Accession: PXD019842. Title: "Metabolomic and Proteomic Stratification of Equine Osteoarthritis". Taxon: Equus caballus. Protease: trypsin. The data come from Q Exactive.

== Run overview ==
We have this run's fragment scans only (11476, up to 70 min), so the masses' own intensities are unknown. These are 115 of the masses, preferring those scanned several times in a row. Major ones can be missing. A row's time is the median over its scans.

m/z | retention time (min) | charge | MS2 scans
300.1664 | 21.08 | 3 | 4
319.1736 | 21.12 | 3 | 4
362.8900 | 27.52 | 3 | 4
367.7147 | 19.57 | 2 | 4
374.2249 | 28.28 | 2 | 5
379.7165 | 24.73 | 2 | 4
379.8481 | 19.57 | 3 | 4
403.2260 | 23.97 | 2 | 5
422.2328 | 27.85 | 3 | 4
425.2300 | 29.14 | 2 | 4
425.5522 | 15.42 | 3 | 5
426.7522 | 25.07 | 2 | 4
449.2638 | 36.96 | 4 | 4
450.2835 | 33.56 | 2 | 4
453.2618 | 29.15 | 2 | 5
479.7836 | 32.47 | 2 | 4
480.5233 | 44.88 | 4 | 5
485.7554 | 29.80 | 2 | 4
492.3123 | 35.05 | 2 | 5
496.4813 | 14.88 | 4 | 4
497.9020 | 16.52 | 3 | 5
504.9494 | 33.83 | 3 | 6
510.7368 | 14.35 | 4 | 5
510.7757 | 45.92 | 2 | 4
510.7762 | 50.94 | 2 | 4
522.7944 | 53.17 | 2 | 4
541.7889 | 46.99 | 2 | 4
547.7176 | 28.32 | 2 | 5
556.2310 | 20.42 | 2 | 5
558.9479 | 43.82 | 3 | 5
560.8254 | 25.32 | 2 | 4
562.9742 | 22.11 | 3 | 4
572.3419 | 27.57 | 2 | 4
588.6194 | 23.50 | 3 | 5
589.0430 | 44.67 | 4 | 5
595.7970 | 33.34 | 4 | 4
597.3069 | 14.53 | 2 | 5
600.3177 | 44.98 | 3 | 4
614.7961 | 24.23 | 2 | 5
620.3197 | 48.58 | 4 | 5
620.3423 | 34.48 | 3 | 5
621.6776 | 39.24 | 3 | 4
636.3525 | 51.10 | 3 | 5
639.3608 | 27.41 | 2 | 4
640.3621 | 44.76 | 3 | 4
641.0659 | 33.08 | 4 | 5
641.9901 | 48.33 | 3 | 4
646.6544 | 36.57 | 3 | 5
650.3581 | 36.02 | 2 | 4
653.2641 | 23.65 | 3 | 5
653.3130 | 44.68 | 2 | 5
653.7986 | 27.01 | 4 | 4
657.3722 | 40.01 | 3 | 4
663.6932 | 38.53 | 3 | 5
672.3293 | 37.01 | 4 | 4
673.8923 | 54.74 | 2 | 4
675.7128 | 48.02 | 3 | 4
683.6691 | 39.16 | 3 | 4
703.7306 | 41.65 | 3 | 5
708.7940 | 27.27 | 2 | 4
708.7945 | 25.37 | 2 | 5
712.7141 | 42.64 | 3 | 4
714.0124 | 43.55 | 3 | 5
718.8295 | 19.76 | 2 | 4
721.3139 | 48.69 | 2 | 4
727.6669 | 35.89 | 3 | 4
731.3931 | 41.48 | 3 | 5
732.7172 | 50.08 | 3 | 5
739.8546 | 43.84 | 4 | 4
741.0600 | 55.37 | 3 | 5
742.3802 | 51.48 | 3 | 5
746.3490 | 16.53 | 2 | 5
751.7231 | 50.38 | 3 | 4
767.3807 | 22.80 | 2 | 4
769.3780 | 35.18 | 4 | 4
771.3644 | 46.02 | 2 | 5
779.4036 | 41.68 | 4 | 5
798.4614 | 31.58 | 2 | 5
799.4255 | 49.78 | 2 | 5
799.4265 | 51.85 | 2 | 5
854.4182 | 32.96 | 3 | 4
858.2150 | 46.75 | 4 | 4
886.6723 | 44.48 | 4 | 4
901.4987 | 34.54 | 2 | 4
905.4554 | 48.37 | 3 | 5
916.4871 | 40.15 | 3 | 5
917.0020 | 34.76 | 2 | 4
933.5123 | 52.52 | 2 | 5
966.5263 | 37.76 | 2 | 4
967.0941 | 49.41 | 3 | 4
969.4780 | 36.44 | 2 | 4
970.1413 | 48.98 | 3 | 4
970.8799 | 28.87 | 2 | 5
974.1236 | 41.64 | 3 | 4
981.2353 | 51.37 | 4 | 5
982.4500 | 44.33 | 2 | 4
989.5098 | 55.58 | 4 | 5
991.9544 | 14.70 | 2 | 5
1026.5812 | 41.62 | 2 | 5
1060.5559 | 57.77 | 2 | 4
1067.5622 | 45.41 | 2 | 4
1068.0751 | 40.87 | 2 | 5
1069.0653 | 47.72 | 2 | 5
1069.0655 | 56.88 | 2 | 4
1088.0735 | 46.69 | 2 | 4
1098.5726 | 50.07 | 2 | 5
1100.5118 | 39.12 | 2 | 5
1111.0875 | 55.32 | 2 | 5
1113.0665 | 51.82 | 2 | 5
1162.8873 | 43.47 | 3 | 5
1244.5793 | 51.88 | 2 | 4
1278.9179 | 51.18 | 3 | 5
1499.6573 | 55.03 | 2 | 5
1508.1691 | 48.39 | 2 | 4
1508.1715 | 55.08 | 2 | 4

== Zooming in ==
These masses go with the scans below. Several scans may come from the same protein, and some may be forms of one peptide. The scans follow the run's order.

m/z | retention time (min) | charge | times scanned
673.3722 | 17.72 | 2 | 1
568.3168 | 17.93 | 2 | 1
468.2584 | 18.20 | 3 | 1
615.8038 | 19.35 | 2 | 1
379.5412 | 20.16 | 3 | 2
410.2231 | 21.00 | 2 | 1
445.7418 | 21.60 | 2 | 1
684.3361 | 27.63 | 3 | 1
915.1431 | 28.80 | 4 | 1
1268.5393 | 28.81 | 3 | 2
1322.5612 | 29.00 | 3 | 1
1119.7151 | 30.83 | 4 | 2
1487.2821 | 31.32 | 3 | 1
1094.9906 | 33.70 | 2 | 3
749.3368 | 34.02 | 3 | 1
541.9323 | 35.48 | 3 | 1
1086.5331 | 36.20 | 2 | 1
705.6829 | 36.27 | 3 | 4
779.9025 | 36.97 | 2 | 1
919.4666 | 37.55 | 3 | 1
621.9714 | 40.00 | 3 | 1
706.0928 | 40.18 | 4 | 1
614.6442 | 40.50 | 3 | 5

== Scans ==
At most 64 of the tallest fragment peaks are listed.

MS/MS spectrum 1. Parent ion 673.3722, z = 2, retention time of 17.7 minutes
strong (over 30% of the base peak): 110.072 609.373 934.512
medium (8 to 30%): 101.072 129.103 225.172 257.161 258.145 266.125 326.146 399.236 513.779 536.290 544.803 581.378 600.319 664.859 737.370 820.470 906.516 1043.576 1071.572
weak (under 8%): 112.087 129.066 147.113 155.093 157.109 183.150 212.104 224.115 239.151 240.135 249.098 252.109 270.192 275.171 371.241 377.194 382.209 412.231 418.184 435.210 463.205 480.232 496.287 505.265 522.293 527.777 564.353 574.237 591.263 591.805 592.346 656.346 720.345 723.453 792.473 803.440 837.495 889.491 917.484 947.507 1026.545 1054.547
Proposed sequence: RIEPIPNNHQK
Chance of being right: 99%
Labelled peaks: y(1) 147.113, y(2) 275.171, y(3) 412.231, y(6) 737.370, y(8) 947.507, b(2) 270.192, b(3) 399.236, b(4) 496.287, b(5) 609.373, b(7) 820.470, b(8) 934.512, b(9) 1071.572, b(9) 2+ 536.290, b(10) 2+ 600.319, y(1)-H2O 129.103, y(2)-H2O 257.161, y(2)-NH3 258.145, y(6)-NH3 720.345, b(3)-NH3 382.209, b(5)-NH3 592.346, b(7)-NH3 803.440, b(8)-NH3 917.484, b(9)-NH3 1054.547, b(9)-NH3 2+ 527.777, b(10)-NH3 2+ 591.805, a(3) 371.241, a(5) 581.378, a(7) 792.473, a(8) 906.516, a(9) 1043.576, precursor-NH3 2+ 664.859, internal PN 212.104, internal NH-CO 224.115, internal NH 252.109, internal HQ 266.125, internal PNN 326.146, internal PNNH 463.205, internal PNNHQ 591.263, Imm-Q 101.072, Imm-H 110.072, Imm-R-NH3 112.087

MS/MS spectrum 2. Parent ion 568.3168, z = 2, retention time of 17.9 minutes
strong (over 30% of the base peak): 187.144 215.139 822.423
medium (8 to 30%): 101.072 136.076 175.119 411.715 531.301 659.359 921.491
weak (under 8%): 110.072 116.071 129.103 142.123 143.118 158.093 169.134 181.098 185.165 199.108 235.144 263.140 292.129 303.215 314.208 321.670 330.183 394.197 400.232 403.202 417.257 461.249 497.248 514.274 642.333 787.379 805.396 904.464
Proposed sequence: TLIYNNNKR
Chance of being right: 99%
Labelled peaks: y(1) 175.119, y(2) 303.215, y(3) 417.257, y(4) 531.301, y(7) 921.491, y(7) 2+ 461.249, b(2) 215.139, y(1)-NH3 158.093, y(3)-NH3 400.232, y(4)-NH3 514.274, y(7)-NH3 904.464, a(2) 187.144, Imm-Y 136.076

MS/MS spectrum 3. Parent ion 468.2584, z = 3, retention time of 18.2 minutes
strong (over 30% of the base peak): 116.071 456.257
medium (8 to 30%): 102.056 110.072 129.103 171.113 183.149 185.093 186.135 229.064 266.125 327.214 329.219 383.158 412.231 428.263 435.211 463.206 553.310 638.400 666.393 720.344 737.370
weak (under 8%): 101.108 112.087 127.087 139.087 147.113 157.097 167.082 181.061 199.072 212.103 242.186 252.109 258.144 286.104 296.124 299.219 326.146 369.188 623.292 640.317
Relative to scan 1, this peptide measures about 57.02 Da heavier. The peaks in common include scan 1's y(1), y(3) and y(6). Moved by the same mass: scan 1's b(2) to 327.214, b(3) to 456.257, b(4) to 553.310, b(5) to 666.393.
Proposed sequence: (+57.02)-RIEPIPNNHQK
Chance of being right: 70%
Labelled peaks: y(1) 147.113, y(3) 412.231, y(5) 640.317, y(6) 737.370, y(6) 2+ 369.188, b(2) 327.214, b(3) 456.257, b(4) 553.310, b(5) 666.393, y(1)-H2O 129.103, y(2)-NH3 258.144, y(5)-NH3 623.292, y(6)-NH3 720.344, a(1) 186.135, a(2) 299.219, a(3) 428.263, a(5) 638.400, internal PN 212.103, internal NH 252.109, internal HQ 266.125, internal PNN 326.146, internal PNNH 463.206, Imm-K 101.108, Imm-E 102.056, Imm-H 110.072, Imm-R-NH3 112.087

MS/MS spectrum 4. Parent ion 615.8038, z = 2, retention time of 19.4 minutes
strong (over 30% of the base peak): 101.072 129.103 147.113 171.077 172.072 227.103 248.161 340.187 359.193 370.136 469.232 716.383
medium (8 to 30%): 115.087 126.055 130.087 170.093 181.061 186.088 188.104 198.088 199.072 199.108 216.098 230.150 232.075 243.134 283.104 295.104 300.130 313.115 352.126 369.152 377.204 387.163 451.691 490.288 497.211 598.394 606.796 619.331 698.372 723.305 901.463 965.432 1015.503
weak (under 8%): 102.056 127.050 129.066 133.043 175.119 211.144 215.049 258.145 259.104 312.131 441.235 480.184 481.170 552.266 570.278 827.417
Proposed sequence: QSNGQPELETK
Chance of being right: 99%
Labelled peaks: y(1) 147.113, y(2) 248.161, y(3) 377.204, y(4) 490.288, y(5) 619.331, y(6) 716.383, y(8) 901.463, y(9) 1015.503, b(2) 216.098, b(4) 387.163, y(1)-H2O 129.103, y(1)-NH3 130.087, y(2)-H2O 230.150, y(3)-H2O 359.193, y(6)-H2O 698.372, y(7)-NH3 827.417, b(2)-H2O 198.088, b(2)-NH3 199.072, b(3)-H2O 312.131, b(3)-NH3 313.115, b(4)-H2O 369.152, b(4)-NH3 370.136, b(5)-H2O 497.211, b(7)-H2O 723.305, b(9)-H2O 965.432, a(1) 101.072, a(2) 188.104, precursor-H2O 2+ 606.796, internal NG 172.072, internal GQ 186.088, internal PE-CO 199.108, internal PE 227.103, internal EL 243.134, internal SNG 259.104, internal NGQ 300.130, internal PEL 340.187, internal PELE 469.232, internal PELET 570.278, Imm-E 102.056

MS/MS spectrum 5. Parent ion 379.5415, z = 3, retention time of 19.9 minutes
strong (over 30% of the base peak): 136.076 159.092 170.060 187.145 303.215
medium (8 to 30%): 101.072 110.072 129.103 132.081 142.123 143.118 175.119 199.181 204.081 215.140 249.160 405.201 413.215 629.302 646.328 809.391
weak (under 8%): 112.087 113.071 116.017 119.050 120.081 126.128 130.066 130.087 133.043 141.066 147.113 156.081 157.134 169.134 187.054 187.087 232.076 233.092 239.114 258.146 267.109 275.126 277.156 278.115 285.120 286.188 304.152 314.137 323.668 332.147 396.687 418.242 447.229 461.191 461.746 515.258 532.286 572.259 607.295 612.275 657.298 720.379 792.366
Compared with scan 2, this peptide measures about 0.98 Da heavier. Recurring here: that scan's b(2), y(1) and y(2). Shifted by that mass, divided by the ion's charge: that scan's y(3) to 418.242, y(4) to 532.286, y(7) 2+ to 461.746.
Proposed sequence: TLIYNNN(+0.98)KR
Chance of being right: 99%
Labelled peaks: y(1) 175.119, y(2) 303.215, y(3) 418.242, y(4) 532.286, y(5) 646.328, y(5) 2+ 323.668, y(6) 809.391, y(6) 2+ 405.201, y(7) 2+ 461.746, b(2) 215.140, y(2)-NH3 286.188, y(4)-NH3 515.258, y(5)-NH3 629.302, y(6)-NH3 792.366, y(6)-NH3 2+ 396.687, a(2) 187.145, internal IY-CO 249.160, internal IY 277.156, internal YN 278.115, Imm-R-NH3 112.087, Imm-Y 136.076

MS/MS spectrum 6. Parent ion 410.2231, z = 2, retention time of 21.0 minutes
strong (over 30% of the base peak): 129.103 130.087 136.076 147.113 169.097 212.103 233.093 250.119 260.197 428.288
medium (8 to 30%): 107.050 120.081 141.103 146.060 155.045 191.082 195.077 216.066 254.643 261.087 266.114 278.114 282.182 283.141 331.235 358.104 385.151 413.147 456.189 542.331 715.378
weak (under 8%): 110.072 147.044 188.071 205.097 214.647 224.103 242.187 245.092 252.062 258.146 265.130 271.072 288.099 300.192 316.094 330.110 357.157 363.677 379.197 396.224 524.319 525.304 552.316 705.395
Proposed sequence: NYNPALK
Chance of being right: 99%
Labelled peaks: y(1) 147.113, y(2) 260.197, y(3) 331.235, y(4) 428.288, y(4) 2+ 214.647, y(5) 542.331, y(6) 705.395, b(2) 278.114, y(1)-H2O 129.103, y(1)-NH3 130.087, y(2)-H2O 242.187, y(5)-NH3 525.304, b(2)-NH3 261.087, a(2) 250.119, internal PA-CO 141.103, internal PA 169.097, internal NP 212.103, internal PAL 282.182, internal NPA 283.141, internal NPAL 396.224, Imm-Y 136.076

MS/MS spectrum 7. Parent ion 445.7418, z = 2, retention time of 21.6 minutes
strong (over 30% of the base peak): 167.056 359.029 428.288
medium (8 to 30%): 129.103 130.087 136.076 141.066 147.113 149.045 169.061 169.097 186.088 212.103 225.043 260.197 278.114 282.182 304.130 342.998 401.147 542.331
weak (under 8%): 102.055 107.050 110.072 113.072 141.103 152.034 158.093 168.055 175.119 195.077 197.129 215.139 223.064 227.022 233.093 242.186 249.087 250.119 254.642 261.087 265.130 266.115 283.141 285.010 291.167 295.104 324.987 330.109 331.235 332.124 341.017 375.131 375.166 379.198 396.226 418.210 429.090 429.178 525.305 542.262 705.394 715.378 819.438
Compared with scan 6, this peptide measures about 71.04 Da heavier. Recurring here: scan 6's y(1), y(2), y(3), y(4), y(5) and y(6).
Proposed sequence: ANYNPALK
Chance of being right: 99%
Labelled peaks: y(1) 147.113, y(2) 260.197, y(3) 331.235, y(4) 428.288, y(5) 542.331, y(6) 705.394, y(7) 819.438, b(2) 186.088, y(1)-H2O 129.103, y(1)-NH3 130.087, y(2)-H2O 242.186, y(5)-NH3 525.305, b(2)-NH3 169.061, b(3)-NH3 332.124, a(2) 158.093, internal PAL 282.182, internal NPA 283.141, internal YNP 375.166, internal NPAL 396.226, Imm-Y 136.076

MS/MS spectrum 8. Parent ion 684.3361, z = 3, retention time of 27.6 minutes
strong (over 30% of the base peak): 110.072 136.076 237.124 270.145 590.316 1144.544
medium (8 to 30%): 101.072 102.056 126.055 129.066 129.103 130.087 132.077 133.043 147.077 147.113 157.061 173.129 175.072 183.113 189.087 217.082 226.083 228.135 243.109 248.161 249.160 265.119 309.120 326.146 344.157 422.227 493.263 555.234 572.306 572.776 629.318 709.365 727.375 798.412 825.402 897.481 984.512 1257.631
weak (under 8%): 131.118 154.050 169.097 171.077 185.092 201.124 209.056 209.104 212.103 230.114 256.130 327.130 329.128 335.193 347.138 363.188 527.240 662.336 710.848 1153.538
Proposed sequence: SSLNQTYIC(+57.02)SVAHPASSTK
Chance of being right: 99%
Labelled peaks: y(1) 147.113, y(2) 248.161, y(3) 335.193, y(4) 422.227, y(5) 493.263, y(6) 590.316, y(7) 727.375, y(8) 798.412, y(9) 897.481, y(10) 984.512, y(11) 1144.544, y(11) 2+ 572.776, y(12) 1257.631, y(12) 2+ 629.318, y(13) 2+ 710.848, y(15) 2+ 825.402, b(2) 175.072, y(1)-H2O 129.103, y(1)-NH3 130.087, y(6)-H2O 572.306, y(7)-H2O 709.365, b(2)-H2O 157.061, b(3)-H2O 270.145, a(2) 147.077, internal PA 169.097, internal ST-H2O 171.077, internal SL-CO 173.129, internal SL-H2O 183.113, internal ST 189.087, internal SL 201.124, internal AH 209.104, internal QT-H2O 212.103, internal LN 228.135, internal QT 230.114, internal TY-CO 237.124, internal NQ 243.109, internal PAS 256.130, internal TY 265.119, internal NQT-H2O 326.146, internal C(+57.02)SV-H2O 329.128, internal NQT 344.157, internal C(+57.02)SV 347.138, Imm-Q 101.072, Imm-H 110.072, Imm-C(cam) 133.043, Imm-Y 136.076

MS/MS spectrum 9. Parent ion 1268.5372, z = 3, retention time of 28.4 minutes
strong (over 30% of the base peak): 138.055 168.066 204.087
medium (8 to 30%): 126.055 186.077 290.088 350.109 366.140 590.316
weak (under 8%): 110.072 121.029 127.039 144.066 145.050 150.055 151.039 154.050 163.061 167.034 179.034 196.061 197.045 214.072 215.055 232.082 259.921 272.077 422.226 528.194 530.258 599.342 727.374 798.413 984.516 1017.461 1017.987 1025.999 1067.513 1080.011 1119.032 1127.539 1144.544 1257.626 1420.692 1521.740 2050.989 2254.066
Proposed sequence: SSLNQTYIC(+57.02)SVAHPASSTK, glycosylated (about 1752 Da of glycan, composition uncertain), taking the precursor as the M+1 isotope peak
Chance of being right: 90%
Labelled peaks: y(4) 422.226, y(6) 590.316, y(7) 727.374, y(8) 798.413, y(10) 984.516, y(11) 1144.544, y(12) 1257.626, y(13) 1420.692, y(14) 1521.740, b(5) 530.258, oxonium HexNAc fragment 138.055, oxonium HexNAc fragment 144.066, oxonium HexNAc-2H2O 168.066, oxonium HexNAc-H2O 186.077, oxonium HexNAc 204.087, oxonium HexHexNAc 366.140, oxonium Hex2HexNAc 528.194, Y0 2+ 1025.999, Y1 2+ 1127.539, Y0 2050.989, Y1 2254.066, Imm-H 110.072

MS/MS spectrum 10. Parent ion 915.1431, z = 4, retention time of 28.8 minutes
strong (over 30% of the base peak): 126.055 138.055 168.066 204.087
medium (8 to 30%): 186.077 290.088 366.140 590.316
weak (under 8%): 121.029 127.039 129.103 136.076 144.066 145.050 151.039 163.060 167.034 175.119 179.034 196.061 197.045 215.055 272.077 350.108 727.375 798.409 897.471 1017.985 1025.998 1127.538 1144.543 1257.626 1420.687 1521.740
Proposed sequence: SSLNQTYIC(+57.02)SVAHPASSTK plus an N-glycan near 1607 Da; its composition is open
Chance of being right: 90%
Labelled peaks: y(6) 590.316, y(7) 727.375, y(8) 798.409, y(9) 897.471, y(11) 1144.543, y(12) 1257.626, y(13) 1420.687, y(14) 1521.740, y(1)-H2O 129.103, oxonium HexNAc fragment 138.055, oxonium HexNAc fragment 144.066, oxonium HexNAc-2H2O 168.066, oxonium HexNAc-H2O 186.077, oxonium HexNAc 204.087, oxonium HexHexNAc 366.140, Y0 2+ 1025.998, Y1 2+ 1127.538, Imm-Y 136.076

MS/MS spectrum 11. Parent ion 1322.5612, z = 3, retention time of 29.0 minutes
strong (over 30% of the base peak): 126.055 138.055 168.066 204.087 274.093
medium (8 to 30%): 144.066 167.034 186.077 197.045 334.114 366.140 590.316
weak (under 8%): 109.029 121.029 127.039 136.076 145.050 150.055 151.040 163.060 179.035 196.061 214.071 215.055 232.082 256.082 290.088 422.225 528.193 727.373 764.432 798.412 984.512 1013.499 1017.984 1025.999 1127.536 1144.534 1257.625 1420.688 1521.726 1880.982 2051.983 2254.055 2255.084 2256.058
Proposed sequence: SSLNQTYIC(+57.02)SVAHPASSTK with an N-glycan of about 1915 Da, composition not settled
Chance of being right: 90%
Labelled peaks: y(4) 422.225, y(6) 590.316, y(7) 727.373, y(8) 798.412, y(10) 984.512, y(11) 1144.534, y(12) 1257.625, y(13) 1420.688, y(14) 1521.726, oxonium HexNAc fragment 138.055, oxonium HexNAc fragment 144.066, oxonium HexNAc-2H2O 168.066, oxonium HexNAc-H2O 186.077, oxonium HexNAc 204.087, oxonium HexHexNAc 366.140, oxonium Hex2HexNAc 528.193, Y0 2+ 1025.999, Y1 2254.055, Imm-Y 136.076

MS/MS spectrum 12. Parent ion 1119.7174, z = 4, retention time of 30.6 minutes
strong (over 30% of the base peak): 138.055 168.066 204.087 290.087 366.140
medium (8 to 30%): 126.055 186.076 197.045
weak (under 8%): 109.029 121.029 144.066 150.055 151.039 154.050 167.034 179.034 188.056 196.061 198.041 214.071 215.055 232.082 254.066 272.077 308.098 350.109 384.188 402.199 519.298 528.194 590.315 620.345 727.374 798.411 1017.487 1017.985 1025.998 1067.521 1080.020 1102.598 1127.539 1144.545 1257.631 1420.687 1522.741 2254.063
Proposed sequence: SSLNQTYIC(+57.02)SVAHPASSTK plus an N-glycan near 2425 Da; its composition is open
Chance of being right: 90%
Labelled peaks: y(6) 590.315, y(7) 727.374, y(8) 798.411, y(11) 1144.545, y(12) 1257.631, y(13) 1420.687, b(4) 402.199, b(4)-H2O 384.188, oxonium HexNAc fragment 138.055, oxonium HexNAc fragment 144.066, oxonium HexNAc-2H2O 168.066, oxonium HexNAc-H2O 186.076, oxonium HexNAc 204.087, oxonium HexHexNAc 366.140, oxonium Hex2HexNAc 528.194, Y0 2+ 1025.998, Y1 2+ 1127.539, Y1 2254.063

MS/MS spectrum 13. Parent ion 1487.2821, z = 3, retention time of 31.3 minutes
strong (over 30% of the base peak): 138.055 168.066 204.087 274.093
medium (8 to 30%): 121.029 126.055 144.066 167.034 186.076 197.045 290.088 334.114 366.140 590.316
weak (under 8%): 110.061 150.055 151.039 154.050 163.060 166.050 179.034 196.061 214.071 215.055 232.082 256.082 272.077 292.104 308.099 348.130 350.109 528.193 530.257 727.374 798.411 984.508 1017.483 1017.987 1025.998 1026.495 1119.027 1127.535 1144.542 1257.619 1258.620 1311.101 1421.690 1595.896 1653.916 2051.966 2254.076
Proposed sequence: SSLNQTYIC(+57.02)SVAHPASSTK with an N-glycan of about 2409 Da, composition not settled
Chance of being right: 90%
Labelled peaks: y(6) 590.316, y(7) 727.374, y(8) 798.411, y(10) 984.508, y(11) 1144.542, y(12) 1257.619, b(5) 530.257, oxonium HexNAc fragment 138.055, oxonium HexNAc fragment 144.066, oxonium HexNAc-2H2O 168.066, oxonium HexNAc-H2O 186.076, oxonium HexNAc 204.087, oxonium NeuAc-H2O 274.093, oxonium NeuAc 292.104, oxonium HexHexNAc 366.140, oxonium Hex2HexNAc 528.193, Y0 2+ 1025.998, Y1 2254.076, Y0 2+ iso1 1026.495, y(12) iso1 1258.620

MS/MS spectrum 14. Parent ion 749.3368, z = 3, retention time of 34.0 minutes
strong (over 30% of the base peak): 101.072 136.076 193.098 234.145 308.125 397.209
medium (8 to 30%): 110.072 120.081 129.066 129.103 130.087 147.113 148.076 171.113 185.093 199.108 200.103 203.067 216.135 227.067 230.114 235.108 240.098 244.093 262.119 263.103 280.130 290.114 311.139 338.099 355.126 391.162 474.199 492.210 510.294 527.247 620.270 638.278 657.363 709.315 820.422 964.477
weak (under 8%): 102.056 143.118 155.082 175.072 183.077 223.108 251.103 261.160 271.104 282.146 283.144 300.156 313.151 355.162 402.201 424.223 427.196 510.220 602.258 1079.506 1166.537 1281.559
Proposed sequence: (+57.02)-YSTTQAQQDSDGSYFLYSK
Chance of being right: 70%
Labelled peaks: y(1) 147.113, y(2) 234.145, y(3) 397.209, y(3) 2+ 199.108, y(4) 510.294, y(5) 657.363, y(6) 820.422, y(8) 964.477, y(9) 1079.506, y(10) 1166.537, y(11) 1281.559, b(2) 308.125, b(4) 510.220, b(5) 638.278, b(6) 709.315, y(1)-H2O 129.103, y(1)-NH3 130.087, y(2)-H2O 216.135, y(6)-NH3 2+ 402.201, b(2)-H2O 290.114, b(3)-H2O 391.162, b(4)-H2O 492.210, b(5)-H2O 620.270, a(1) 193.098, a(2) 280.130, internal DS-CO 175.072, internal QA 200.103, internal DS 203.067, internal SY-CO 223.108, internal TQ 230.114, internal QD 244.093, internal SY 251.103, internal FL 261.160, internal YF-CO 283.144, internal YF 311.139, internal YFL 424.223, Imm-Q 101.072, Imm-F 120.081, Imm-Y 136.076

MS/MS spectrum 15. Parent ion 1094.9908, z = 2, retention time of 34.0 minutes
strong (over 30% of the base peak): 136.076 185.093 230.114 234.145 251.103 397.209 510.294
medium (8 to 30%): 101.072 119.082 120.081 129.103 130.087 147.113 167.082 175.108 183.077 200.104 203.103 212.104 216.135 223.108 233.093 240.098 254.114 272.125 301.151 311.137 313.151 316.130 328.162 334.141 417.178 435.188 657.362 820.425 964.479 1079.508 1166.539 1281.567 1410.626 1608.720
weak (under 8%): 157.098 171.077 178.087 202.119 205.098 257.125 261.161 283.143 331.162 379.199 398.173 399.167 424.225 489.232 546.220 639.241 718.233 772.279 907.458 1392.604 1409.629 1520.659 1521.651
Proposed sequence: YSTTQAQQDSDGSYFLYSK
Chance of being right: 99%
Labelled peaks: y(1) 147.113, y(2) 234.145, y(3) 397.209, y(4) 510.294, y(5) 657.362, y(6) 820.425, y(7) 907.458, y(8) 964.479, y(9) 1079.508, y(10) 1166.539, y(11) 1281.567, y(12) 1409.629, y(14) 1608.720, b(2) 251.103, y(1)-H2O 129.103, y(1)-NH3 130.087, y(2)-H2O 216.135, y(3)-H2O 379.199, y(12)-NH3 1392.604, y(13)-NH3 1520.659, b(2)-H2O 233.093, b(3)-H2O 334.141, b(4)-H2O 435.188, a(2) 223.108, internal TT-CO 175.108, internal TT-H2O 185.093, internal QA 200.104, internal TQ-CO 202.119, internal TT 203.103, internal TQ-H2O 212.104, internal TQ 230.114, internal QQ 257.125, internal FL 261.161, internal YF-CO 283.143, internal TQA 301.151, internal YF 311.137, internal TTQ-H2O 313.151, internal QAQ 328.162, internal TTQ 331.162, internal SYF 398.173, internal YFL 424.225, Imm-Q 101.072, Imm-F 120.081, Imm-Y 136.076, y(12) iso1 1410.626, y(13)-NH3 iso1 1521.651

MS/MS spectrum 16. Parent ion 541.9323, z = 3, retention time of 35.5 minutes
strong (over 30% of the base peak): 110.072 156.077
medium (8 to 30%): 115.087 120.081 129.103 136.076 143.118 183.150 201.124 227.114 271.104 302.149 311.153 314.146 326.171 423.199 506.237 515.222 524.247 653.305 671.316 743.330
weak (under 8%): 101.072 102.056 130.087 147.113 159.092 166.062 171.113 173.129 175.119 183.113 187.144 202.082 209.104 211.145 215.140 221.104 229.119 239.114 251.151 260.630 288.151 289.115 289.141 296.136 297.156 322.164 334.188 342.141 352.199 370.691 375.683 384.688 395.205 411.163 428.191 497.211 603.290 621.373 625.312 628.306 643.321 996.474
Proposed sequence: GDIHTFPLDLSNSAH
Chance of being right: 99%
Labelled peaks: y(1) 156.077, y(2) 227.114, y(3) 314.146, y(4) 428.191, y(5) 515.222, y(6) 628.306, y(7) 743.330, b(4) 423.199, b(5) 524.247, b(6) 671.316, b(7) 2+ 384.688, b(9) 996.474, y(2)-H2O 209.104, y(3)-H2O 296.136, y(4)-NH3 411.163, y(5)-H2O 497.211, b(5)-H2O 506.237, b(6)-H2O 653.305, b(7)-H2O 2+ 375.683, a(4) 395.205, a(6) 643.321, internal LS-CO 173.129, internal LS-H2O 183.113, internal PL-CO 183.150, internal LS 201.124, internal SN 202.082, internal PL 211.145, internal HT-H2O 221.104, internal DI 229.119, internal HT 239.114, internal IH 251.151, internal SNS-H2O 271.104, internal SNS 289.115, internal PLD 326.171, internal IHT-H2O 334.188, internal IHT 352.199, Imm-H 110.072, Imm-F 120.081

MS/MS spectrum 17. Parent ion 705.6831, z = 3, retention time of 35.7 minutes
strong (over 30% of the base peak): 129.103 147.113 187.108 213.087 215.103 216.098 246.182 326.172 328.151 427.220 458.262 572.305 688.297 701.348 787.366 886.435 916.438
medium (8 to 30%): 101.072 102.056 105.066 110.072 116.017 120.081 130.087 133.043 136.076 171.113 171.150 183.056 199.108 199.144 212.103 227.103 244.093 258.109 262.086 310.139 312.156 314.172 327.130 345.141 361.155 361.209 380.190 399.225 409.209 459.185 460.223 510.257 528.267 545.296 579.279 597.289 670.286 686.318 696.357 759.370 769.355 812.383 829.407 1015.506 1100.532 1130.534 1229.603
Proposed sequence: TPEVTC(+57.02)VVVDVSQENPDVK
Chance of being right: 99%
Labelled peaks: y(1) 147.113, y(2) 246.182, y(3) 361.209, y(4) 458.262, y(5) 572.305, y(6) 701.348, y(7) 829.407, y(8) 916.438, y(9) 1015.506, y(10) 1130.534, y(11) 1229.603, b(2) 199.108, b(3) 328.151, b(4) 427.220, b(5) 528.267, b(6) 688.297, b(7) 787.366, b(8) 886.435, b(10) 1100.532, y(1)-H2O 129.103, y(1)-NH3 130.087, y(7)-NH3 812.383, b(3)-H2O 310.139, b(4)-H2O 409.209, b(5)-H2O 510.257, b(6)-H2O 670.286, b(7)-H2O 769.355, a(2) 171.113, a(4) 399.225, a(7) 759.370, internal VV-CO 171.150, internal VS 187.108, internal VV 199.144, internal NP 212.103, internal PD 213.087, internal VD 215.103, internal SQ 216.098, internal PE 227.103, internal EN 244.093, internal QE 258.109, internal TC(+57.02) 262.086, internal PDV 312.156, internal VVD 314.172, internal PEV 326.172, internal NPD 327.130, internal SQE 345.141, internal VTC(+57.02) 361.155, internal SQEN 459.185, internal VTC(+57.02)V 460.223, internal PEVTC(+57.02)V 686.318, Imm-Q 101.072, Imm-E 102.056, Imm-C(cam) 133.043

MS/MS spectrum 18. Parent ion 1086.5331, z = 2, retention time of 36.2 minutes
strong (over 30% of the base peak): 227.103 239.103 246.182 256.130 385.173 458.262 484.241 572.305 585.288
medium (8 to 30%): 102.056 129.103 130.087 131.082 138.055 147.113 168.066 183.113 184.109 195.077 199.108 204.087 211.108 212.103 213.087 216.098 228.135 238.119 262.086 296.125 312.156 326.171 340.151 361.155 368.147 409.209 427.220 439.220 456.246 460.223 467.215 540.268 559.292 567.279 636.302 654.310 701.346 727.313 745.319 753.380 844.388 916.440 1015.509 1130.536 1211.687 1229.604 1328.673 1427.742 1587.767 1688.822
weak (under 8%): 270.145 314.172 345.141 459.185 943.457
Against scan 17, the neutral mass is about 57.02 Da heavier. Shared peaks include that scan's y(2), y(4), y(5), y(6), y(8), y(9), y(10) and y(11). Shifted by that mass: scan 17's b(2) to 256.130, b(3) to 385.173, b(4) to 484.241, b(5) to 585.288, b(6) to 745.319.
Proposed sequence: (+57.02)-TPEVTC(+57.02)VVVDVSQENPDVK
Chance of being right: 70%
Labelled peaks: y(1) 147.113, y(2) 246.182, y(4) 458.262, y(5) 572.305, y(6) 701.346, y(8) 916.440, y(9) 1015.509, y(10) 1130.536, y(11) 1229.604, y(12) 1328.673, y(13) 1427.742, y(14) 1587.767, y(15) 1688.822, b(2) 256.130, b(3) 385.173, b(4) 484.241, b(5) 585.288, b(6) 745.319, b(7) 844.388, b(8) 943.457, y(1)-H2O 129.103, y(1)-NH3 130.087, b(2)-H2O 238.119, b(5)-H2O 567.279, b(6)-H2O 727.313, a(1) 131.082, a(2) 228.135, a(4) 456.246, internal NP-CO 184.109, internal PE-CO 199.108, internal NP 212.103, internal PD 213.087, internal SQ 216.098, internal PE 227.103, internal TC(+57.02) 262.086, internal PDV 312.156, internal VVD 314.172, internal PEV 326.171, internal SQE 345.141, internal VTC(+57.02) 361.155, internal PEVT 427.220, internal SQEN 459.185, internal VTC(+57.02)V 460.223, Imm-E 102.056

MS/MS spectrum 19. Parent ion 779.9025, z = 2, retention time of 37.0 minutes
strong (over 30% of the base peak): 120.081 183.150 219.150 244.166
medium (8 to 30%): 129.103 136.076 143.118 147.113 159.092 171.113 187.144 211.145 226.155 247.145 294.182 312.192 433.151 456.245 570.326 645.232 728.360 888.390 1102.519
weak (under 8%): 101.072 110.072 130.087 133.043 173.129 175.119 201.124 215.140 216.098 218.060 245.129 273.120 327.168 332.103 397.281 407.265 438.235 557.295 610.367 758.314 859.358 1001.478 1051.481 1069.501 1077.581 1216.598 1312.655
Proposed sequence: VFPLTIC(+57.02)GNTPDPK
Chance of being right: 99%
Labelled peaks: y(1) 147.113, y(2) 244.166, y(4) 456.245, y(5) 557.295, y(7) 728.360, y(8) 888.390, y(9) 1001.478, y(10) 1102.519, y(12) 1312.655, b(2) 247.145, y(1)-H2O 129.103, y(1)-NH3 130.087, y(2)-H2O 226.155, y(4)-H2O 438.235, a(2) 219.150, internal PL-CO 183.150, internal LT-CO 187.144, internal PL 211.145, internal LT 215.140, internal NT 216.098, internal C(+57.02)G 218.060, internal FP 245.129, internal GNT 273.120, internal PLT-H2O 294.182, internal PLT 312.192, internal C(+57.02)GN 332.103, internal C(+57.02)GNT 433.151, Imm-F 120.081, Imm-C(cam) 133.043

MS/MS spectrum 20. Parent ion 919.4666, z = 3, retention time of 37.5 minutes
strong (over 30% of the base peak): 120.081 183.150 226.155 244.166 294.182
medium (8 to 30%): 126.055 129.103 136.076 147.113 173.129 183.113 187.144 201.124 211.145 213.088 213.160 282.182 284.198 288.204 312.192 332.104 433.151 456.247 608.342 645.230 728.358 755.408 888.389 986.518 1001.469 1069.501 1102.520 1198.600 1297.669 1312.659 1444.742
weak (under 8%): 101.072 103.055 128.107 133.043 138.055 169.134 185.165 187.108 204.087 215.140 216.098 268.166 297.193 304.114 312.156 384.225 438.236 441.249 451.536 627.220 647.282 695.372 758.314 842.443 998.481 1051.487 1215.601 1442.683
Against scan 19, this peptide measures about 1197.59 Da heavier. Recurring here: scan 19's y(1), y(2), y(4), y(7), y(8), y(9), y(10) and y(12). Moved by the same mass: scan 19's b(2) to 1444.742 (b(14) here).
Proposed sequence: VTVSSESPKAPDVFPLTIC(+57.02)GNTPDPK
Chance of being right: 99%
Labelled peaks: y(1) 147.113, y(2) 244.166, y(4) 456.247, y(7) 728.358, y(8) 888.389, y(9) 1001.469, y(10) 1102.520, y(11) 1215.601, y(12) 1312.659, b(2) 201.124, b(10) 986.518, b(12) 1198.600, b(13) 1297.669, b(14) 1444.742, y(1)-H2O 129.103, y(2)-H2O 226.155, y(4)-H2O 438.236, b(2)-H2O 183.113, b(3)-H2O 282.182, a(2) 173.129, internal PL-CO 183.150, internal VS 187.108, internal LT-CO 187.144, internal PL 211.145, internal PD 213.088, internal LT 215.140, internal NT 216.098, internal PLT-H2O 294.182, internal PKA 297.193, internal SSE 304.114, internal PDV 312.156, internal PLT 312.192, internal C(+57.02)GN 332.104, internal SPKA 384.225, internal C(+57.02)GNT 433.151, internal PKAPDV 608.342, Imm-F 120.081, Imm-C(cam) 133.043

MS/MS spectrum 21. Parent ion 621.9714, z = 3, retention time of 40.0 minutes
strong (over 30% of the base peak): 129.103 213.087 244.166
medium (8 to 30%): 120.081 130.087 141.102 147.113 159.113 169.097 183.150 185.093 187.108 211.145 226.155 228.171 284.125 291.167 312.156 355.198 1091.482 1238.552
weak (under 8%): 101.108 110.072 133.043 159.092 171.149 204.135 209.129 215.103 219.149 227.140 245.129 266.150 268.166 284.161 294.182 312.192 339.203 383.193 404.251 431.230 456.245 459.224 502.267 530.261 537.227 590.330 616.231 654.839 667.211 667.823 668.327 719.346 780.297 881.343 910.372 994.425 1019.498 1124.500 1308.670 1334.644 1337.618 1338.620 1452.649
Proposed sequence: APDVFPLTIC(+57.02)GNTPDPK + a sodium ion in place of a proton (+21.982 Da) (site open)
Chance of being right: 90%
Labelled peaks: y(1) 147.113, y(2) 244.166, y(8) 910.372, y(10) 1124.500, y(12) 1334.644, y(12) 2+ 667.823, b(2) 169.097, b(3) 284.125, b(4) 383.193, b(5) 530.261, y(1)-H2O 129.103, y(1)-NH3 130.087, y(2)-H2O 226.155, y(2)-NH3 227.140, a(2) 141.102, a(4) 355.198, a(5) 502.267, internal PLT-H2O 294.182, internal PDV 312.156, internal PLT 312.192, internal PDVF 459.224, Imm-K 101.108, Imm-F 120.081, Imm-C(cam) 133.043, y(12) 2+ iso1 668.327

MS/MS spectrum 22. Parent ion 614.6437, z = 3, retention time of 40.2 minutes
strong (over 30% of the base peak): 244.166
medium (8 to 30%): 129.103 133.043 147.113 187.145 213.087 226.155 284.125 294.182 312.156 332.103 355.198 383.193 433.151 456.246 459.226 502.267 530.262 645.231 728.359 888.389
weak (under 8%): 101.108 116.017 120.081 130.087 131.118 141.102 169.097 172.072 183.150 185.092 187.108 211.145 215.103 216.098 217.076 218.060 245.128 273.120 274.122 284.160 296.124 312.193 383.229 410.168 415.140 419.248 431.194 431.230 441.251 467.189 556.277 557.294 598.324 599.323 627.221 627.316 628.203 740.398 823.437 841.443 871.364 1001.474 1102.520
Compared with scan 21, the neutral mass is about 21.98 Da lighter. Recurring here: that scan's b(2), b(3), b(4), b(5), y(1) and y(2). Moved by the same mass: that scan's y(8) to 888.389, y(10) to 1102.520.
Proposed sequence: APDVFPLTIC(+57.02)GNTPDPK
Chance of being right: 99%
Labelled peaks: y(1) 147.113, y(2) 244.166, y(4) 456.246, y(5) 557.294, y(7) 728.359, y(8) 888.389, y(9) 1001.474, y(10) 1102.520, b(2) 169.097, b(3) 284.125, b(4) 383.193, b(5) 530.262, b(6) 627.316, b(7) 740.398, b(8) 841.443, y(1)-H2O 129.103, y(1)-NH3 130.087, y(2)-H2O 226.155, y(8)-NH3 871.364, b(8)-H2O 823.437, a(2) 141.102, a(4) 355.198, a(5) 502.267, a(6) 599.323, internal GN 172.072, internal PL-CO 183.150, internal PD-CO 185.092, internal DV-CO 187.108, internal PL 211.145, internal PD 213.087, internal DV 215.103, internal NT 216.098, internal C(+57.02)G 218.060, internal FP 245.128, internal GNT 273.120, internal IC(+57.02) 274.122, internal PLT-H2O 294.182, internal PDV 312.156, internal PLT 312.193, internal C(+57.02)GN 332.103, internal C(+57.02)GNT 433.151, internal PDVF 459.226, internal PDVFP 556.277, Imm-K 101.108, Imm-F 120.081, Imm-C(cam) 133.043

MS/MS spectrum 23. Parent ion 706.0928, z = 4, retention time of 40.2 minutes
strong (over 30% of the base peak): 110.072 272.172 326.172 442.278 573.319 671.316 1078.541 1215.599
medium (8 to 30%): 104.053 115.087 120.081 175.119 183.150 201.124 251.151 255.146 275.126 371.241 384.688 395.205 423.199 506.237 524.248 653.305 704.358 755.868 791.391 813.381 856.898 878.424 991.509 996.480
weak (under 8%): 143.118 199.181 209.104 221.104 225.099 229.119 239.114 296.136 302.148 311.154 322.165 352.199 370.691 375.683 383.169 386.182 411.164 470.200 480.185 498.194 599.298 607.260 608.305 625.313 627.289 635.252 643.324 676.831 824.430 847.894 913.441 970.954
Compared with scan 16, this peptide measures about 1197.57 Da heavier. Recurring here: that scan's b(4), b(5), b(6), b(7) 2+ and b(9).
Proposed sequence: GDIHTFPLDLSN(+0.98)SAHHSLSSMMAVPR
Chance of being right: 98%
Labelled peaks: y(1) 175.119, y(2) 272.172, y(3) 371.241, y(4) 442.278, y(5) 573.319, y(6) 704.358, y(7) 791.391, y(8) 878.424, y(9) 991.509, y(10) 1078.541, y(11) 1215.599, y(11) 2+ 608.305, y(12) 2+ 676.831, y(14) 2+ 755.868, y(15) 2+ 813.381, y(16) 2+ 856.898, y(17) 2+ 913.441, y(18) 2+ 970.954, b(4) 423.199, b(5) 524.248, b(6) 671.316, b(7) 2+ 384.688, b(9) 996.480, y(2)-NH3 255.146, y(11)-H2O 2+ 599.298, y(16)-H2O 2+ 847.894, b(5)-H2O 506.237, b(6)-H2O 653.305, b(7)-H2O 2+ 375.683, a(4) 395.205, a(6) 643.324, internal LS 201.124, internal AH 209.104, internal HT-H2O 221.104, internal HS 225.099, internal DI 229.119, internal HT 239.114, internal IH 251.151, internal HH 275.126, internal SAH 296.136, internal PLD 326.172, internal IHT 352.199, internal HTF 386.182, internal N(+0.98)SAH 411.164, Imm-M 104.053, Imm-H 110.072, Imm-F 120.081

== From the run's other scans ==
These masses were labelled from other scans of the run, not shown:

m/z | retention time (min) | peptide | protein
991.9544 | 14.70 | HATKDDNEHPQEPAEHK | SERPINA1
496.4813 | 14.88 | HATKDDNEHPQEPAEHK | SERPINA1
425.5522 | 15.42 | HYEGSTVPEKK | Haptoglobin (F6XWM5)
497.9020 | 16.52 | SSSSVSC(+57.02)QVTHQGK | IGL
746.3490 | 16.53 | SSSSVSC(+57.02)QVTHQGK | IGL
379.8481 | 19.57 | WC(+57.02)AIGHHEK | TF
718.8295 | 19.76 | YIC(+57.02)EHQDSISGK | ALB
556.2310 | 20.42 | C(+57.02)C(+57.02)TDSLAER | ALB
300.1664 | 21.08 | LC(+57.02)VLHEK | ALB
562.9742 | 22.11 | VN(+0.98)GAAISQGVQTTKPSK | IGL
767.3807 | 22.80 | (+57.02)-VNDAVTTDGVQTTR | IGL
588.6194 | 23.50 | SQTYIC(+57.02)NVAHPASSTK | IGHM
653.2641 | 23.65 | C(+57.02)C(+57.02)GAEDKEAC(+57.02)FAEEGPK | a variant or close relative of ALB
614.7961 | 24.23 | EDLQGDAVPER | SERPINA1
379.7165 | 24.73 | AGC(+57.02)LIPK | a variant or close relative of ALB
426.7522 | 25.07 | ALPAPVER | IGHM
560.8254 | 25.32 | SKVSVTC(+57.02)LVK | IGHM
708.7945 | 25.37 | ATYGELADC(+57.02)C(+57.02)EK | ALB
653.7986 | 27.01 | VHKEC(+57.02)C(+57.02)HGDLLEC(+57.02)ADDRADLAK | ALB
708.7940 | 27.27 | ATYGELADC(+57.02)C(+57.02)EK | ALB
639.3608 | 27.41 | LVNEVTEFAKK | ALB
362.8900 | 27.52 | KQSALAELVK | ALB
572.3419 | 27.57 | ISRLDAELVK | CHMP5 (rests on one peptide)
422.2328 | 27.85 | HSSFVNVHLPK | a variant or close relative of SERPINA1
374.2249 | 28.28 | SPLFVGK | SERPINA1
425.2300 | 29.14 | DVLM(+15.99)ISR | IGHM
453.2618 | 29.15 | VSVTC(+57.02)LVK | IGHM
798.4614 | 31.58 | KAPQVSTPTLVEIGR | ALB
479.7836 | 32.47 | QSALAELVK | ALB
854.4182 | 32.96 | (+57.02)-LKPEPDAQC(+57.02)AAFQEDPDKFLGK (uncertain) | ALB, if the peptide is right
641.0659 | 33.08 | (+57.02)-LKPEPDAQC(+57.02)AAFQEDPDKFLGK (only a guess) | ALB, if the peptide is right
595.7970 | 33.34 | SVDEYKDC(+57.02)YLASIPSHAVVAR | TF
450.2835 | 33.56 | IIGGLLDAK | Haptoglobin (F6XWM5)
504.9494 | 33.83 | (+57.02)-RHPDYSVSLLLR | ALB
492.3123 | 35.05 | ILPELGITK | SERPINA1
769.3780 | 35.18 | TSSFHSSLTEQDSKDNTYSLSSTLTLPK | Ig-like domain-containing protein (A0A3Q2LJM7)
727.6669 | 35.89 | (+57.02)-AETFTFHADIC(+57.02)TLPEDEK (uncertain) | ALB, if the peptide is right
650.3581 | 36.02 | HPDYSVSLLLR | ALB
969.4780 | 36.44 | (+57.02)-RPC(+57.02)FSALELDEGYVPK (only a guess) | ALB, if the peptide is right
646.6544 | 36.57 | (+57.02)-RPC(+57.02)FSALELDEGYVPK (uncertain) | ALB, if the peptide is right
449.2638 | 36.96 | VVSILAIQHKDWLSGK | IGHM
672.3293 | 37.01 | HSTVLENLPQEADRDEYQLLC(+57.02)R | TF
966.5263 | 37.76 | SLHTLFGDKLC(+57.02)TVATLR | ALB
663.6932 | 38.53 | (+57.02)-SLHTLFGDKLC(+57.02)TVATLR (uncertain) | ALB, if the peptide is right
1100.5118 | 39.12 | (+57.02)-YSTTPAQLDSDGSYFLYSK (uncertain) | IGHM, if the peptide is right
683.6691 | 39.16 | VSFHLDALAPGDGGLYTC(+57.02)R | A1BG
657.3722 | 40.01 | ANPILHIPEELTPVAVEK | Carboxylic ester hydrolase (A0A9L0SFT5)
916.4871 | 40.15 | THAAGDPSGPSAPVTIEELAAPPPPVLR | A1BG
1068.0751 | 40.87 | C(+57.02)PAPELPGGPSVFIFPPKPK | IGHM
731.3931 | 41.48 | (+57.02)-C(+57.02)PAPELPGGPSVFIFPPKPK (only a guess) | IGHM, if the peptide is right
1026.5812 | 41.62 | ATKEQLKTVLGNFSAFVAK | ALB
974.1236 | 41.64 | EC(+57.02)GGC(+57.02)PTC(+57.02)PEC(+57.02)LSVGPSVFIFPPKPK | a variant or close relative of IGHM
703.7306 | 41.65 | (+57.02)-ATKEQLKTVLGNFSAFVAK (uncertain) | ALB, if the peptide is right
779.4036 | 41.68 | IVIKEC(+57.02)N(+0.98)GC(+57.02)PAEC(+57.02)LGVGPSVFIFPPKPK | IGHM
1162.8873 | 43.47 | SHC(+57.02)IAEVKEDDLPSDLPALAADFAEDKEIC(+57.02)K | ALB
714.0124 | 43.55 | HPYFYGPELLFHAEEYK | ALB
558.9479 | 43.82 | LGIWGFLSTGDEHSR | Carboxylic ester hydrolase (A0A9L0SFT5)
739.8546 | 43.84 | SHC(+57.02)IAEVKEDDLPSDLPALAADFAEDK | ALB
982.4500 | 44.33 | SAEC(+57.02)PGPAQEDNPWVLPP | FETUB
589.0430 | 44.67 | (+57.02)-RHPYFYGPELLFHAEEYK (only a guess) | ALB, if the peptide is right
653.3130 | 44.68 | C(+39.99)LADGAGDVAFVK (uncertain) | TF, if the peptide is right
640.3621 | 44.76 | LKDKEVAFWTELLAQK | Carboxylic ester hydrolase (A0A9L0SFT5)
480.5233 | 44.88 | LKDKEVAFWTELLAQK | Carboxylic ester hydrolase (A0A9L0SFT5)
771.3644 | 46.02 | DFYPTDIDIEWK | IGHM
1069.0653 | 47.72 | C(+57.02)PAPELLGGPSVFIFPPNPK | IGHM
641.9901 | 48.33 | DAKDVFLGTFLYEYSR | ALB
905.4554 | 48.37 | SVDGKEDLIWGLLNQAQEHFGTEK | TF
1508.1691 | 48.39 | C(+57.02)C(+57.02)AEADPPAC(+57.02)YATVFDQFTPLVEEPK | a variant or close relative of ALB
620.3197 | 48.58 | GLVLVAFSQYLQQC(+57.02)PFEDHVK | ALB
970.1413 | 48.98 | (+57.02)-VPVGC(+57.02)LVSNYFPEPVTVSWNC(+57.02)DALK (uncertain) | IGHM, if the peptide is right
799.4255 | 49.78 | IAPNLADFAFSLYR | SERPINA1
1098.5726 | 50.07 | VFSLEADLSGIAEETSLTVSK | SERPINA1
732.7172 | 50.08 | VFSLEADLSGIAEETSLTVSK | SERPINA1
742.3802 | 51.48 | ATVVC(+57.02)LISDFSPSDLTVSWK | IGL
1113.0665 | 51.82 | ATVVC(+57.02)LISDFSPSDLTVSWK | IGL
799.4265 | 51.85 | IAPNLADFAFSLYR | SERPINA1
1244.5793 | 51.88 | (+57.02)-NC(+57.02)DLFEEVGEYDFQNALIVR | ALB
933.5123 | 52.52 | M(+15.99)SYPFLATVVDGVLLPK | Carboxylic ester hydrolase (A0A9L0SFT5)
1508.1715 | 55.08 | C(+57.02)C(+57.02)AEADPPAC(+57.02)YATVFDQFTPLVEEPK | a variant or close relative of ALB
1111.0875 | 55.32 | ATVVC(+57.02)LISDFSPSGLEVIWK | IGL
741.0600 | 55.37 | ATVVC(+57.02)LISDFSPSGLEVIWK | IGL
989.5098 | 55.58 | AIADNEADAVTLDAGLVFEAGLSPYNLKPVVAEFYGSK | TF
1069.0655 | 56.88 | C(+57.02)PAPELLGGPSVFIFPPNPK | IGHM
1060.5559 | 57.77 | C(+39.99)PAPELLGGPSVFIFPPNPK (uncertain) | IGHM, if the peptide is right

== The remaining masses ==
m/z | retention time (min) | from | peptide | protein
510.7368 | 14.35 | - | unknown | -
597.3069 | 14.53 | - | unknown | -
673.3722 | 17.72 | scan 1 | RIEPIPNNHQK | IGHM
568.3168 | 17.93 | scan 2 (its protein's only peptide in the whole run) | TLIYNNNKR | IGL (rests on one peptide)
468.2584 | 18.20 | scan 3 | (+57.02)-RIEPIPNNHQK (uncertain) | IGHM, if the peptide is right
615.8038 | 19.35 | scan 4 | QSNGQPELETK | IGHM
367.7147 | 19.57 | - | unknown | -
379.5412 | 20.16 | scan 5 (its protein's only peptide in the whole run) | TLIYNNN(+0.98)KR | IGL (rests on one peptide)
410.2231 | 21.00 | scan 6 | NYNPALK | IGHM
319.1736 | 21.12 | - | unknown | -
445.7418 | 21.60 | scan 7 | ANYNPALK | IGHM
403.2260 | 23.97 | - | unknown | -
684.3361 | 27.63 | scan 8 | SSLNQTYIC(+57.02)SVAHPASSTK | IGHM
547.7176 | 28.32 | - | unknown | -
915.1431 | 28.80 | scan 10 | SSLNQTYIC(+57.02)SVAHPASSTK, glycosylated (about 1607 Da of glycan, composition uncertain) | IGHM
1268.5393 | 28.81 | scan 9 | SSLNQTYIC(+57.02)SVAHPASSTK plus an N-glycan near 1752 Da; its composition is open, taking the precursor as the M+1 isotope peak | IGHM
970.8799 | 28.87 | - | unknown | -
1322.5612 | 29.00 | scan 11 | SSLNQTYIC(+57.02)SVAHPASSTK carrying about 1915 Da of N-glycan of unsettled composition | IGHM
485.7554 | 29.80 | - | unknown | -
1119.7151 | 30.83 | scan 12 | SSLNQTYIC(+57.02)SVAHPASSTK with an N-glycan of about 2425 Da, composition not settled | IGHM
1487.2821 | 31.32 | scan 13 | SSLNQTYIC(+57.02)SVAHPASSTK carrying about 2409 Da of N-glycan of unsettled composition | IGHM
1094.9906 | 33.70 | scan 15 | YSTTQAQQDSDGSYFLYSK | IGHM
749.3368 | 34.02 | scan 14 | (+57.02)-YSTTQAQQDSDGSYFLYSK (uncertain) | IGHM, if the peptide is right
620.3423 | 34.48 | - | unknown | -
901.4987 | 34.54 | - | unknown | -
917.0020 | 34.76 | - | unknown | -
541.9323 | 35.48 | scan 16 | GDIHTFPLDLSNSAH | IGHM
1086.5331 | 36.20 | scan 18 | (+57.02)-TPEVTC(+57.02)VVVDVSQENPDVK (uncertain) | IGHM, if the peptide is right
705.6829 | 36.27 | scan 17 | TPEVTC(+57.02)VVVDVSQENPDVK | IGHM
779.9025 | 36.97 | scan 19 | VFPLTIC(+57.02)GNTPDPK | IGHM
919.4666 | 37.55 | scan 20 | VTVSSESPKAPDVFPLTIC(+57.02)GNTPDPK | IGHM
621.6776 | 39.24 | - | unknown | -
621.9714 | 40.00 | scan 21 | APDVFPLTIC(+57.02)GNTPDPK + a sodium ion in place of a proton (+21.982 Da) (site open) | IGHM
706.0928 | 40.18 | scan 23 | GDIHTFPLDLSN(+0.98)SAHHSLSSMMAVPR | IGHM
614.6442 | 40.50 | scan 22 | APDVFPLTIC(+57.02)GNTPDPK | IGHM
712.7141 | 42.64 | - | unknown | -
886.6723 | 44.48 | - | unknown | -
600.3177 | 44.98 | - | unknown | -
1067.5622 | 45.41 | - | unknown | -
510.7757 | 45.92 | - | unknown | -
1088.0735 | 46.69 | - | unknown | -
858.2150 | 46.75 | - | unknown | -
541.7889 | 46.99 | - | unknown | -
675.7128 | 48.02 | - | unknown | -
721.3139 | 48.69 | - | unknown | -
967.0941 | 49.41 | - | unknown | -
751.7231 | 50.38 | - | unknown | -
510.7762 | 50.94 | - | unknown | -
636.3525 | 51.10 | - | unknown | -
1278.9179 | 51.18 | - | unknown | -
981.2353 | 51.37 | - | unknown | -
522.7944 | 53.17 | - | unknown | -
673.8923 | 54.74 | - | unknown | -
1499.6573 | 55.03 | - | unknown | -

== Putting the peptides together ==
- Scans 1, 4, 15 and 17: 4 peptides of Immunoglobulin heavy constant mu (IGHM, A0A3Q2I9S7). These scans cover residues 125-135, 172-190 and 298-327 of its 453 residues. Scans 3, 14 and 18 may belong here too.
- Scans 6, 7, 8, 9, 10, 11, 12, 13, 16, 19, 20, 21, 22 and 23: 8 peptides of Immunoglobulin heavy constant mu (IGHM, H9GZQ9). These scans cover residues 76-83, 126-151 and 177-221 of its 525 residues.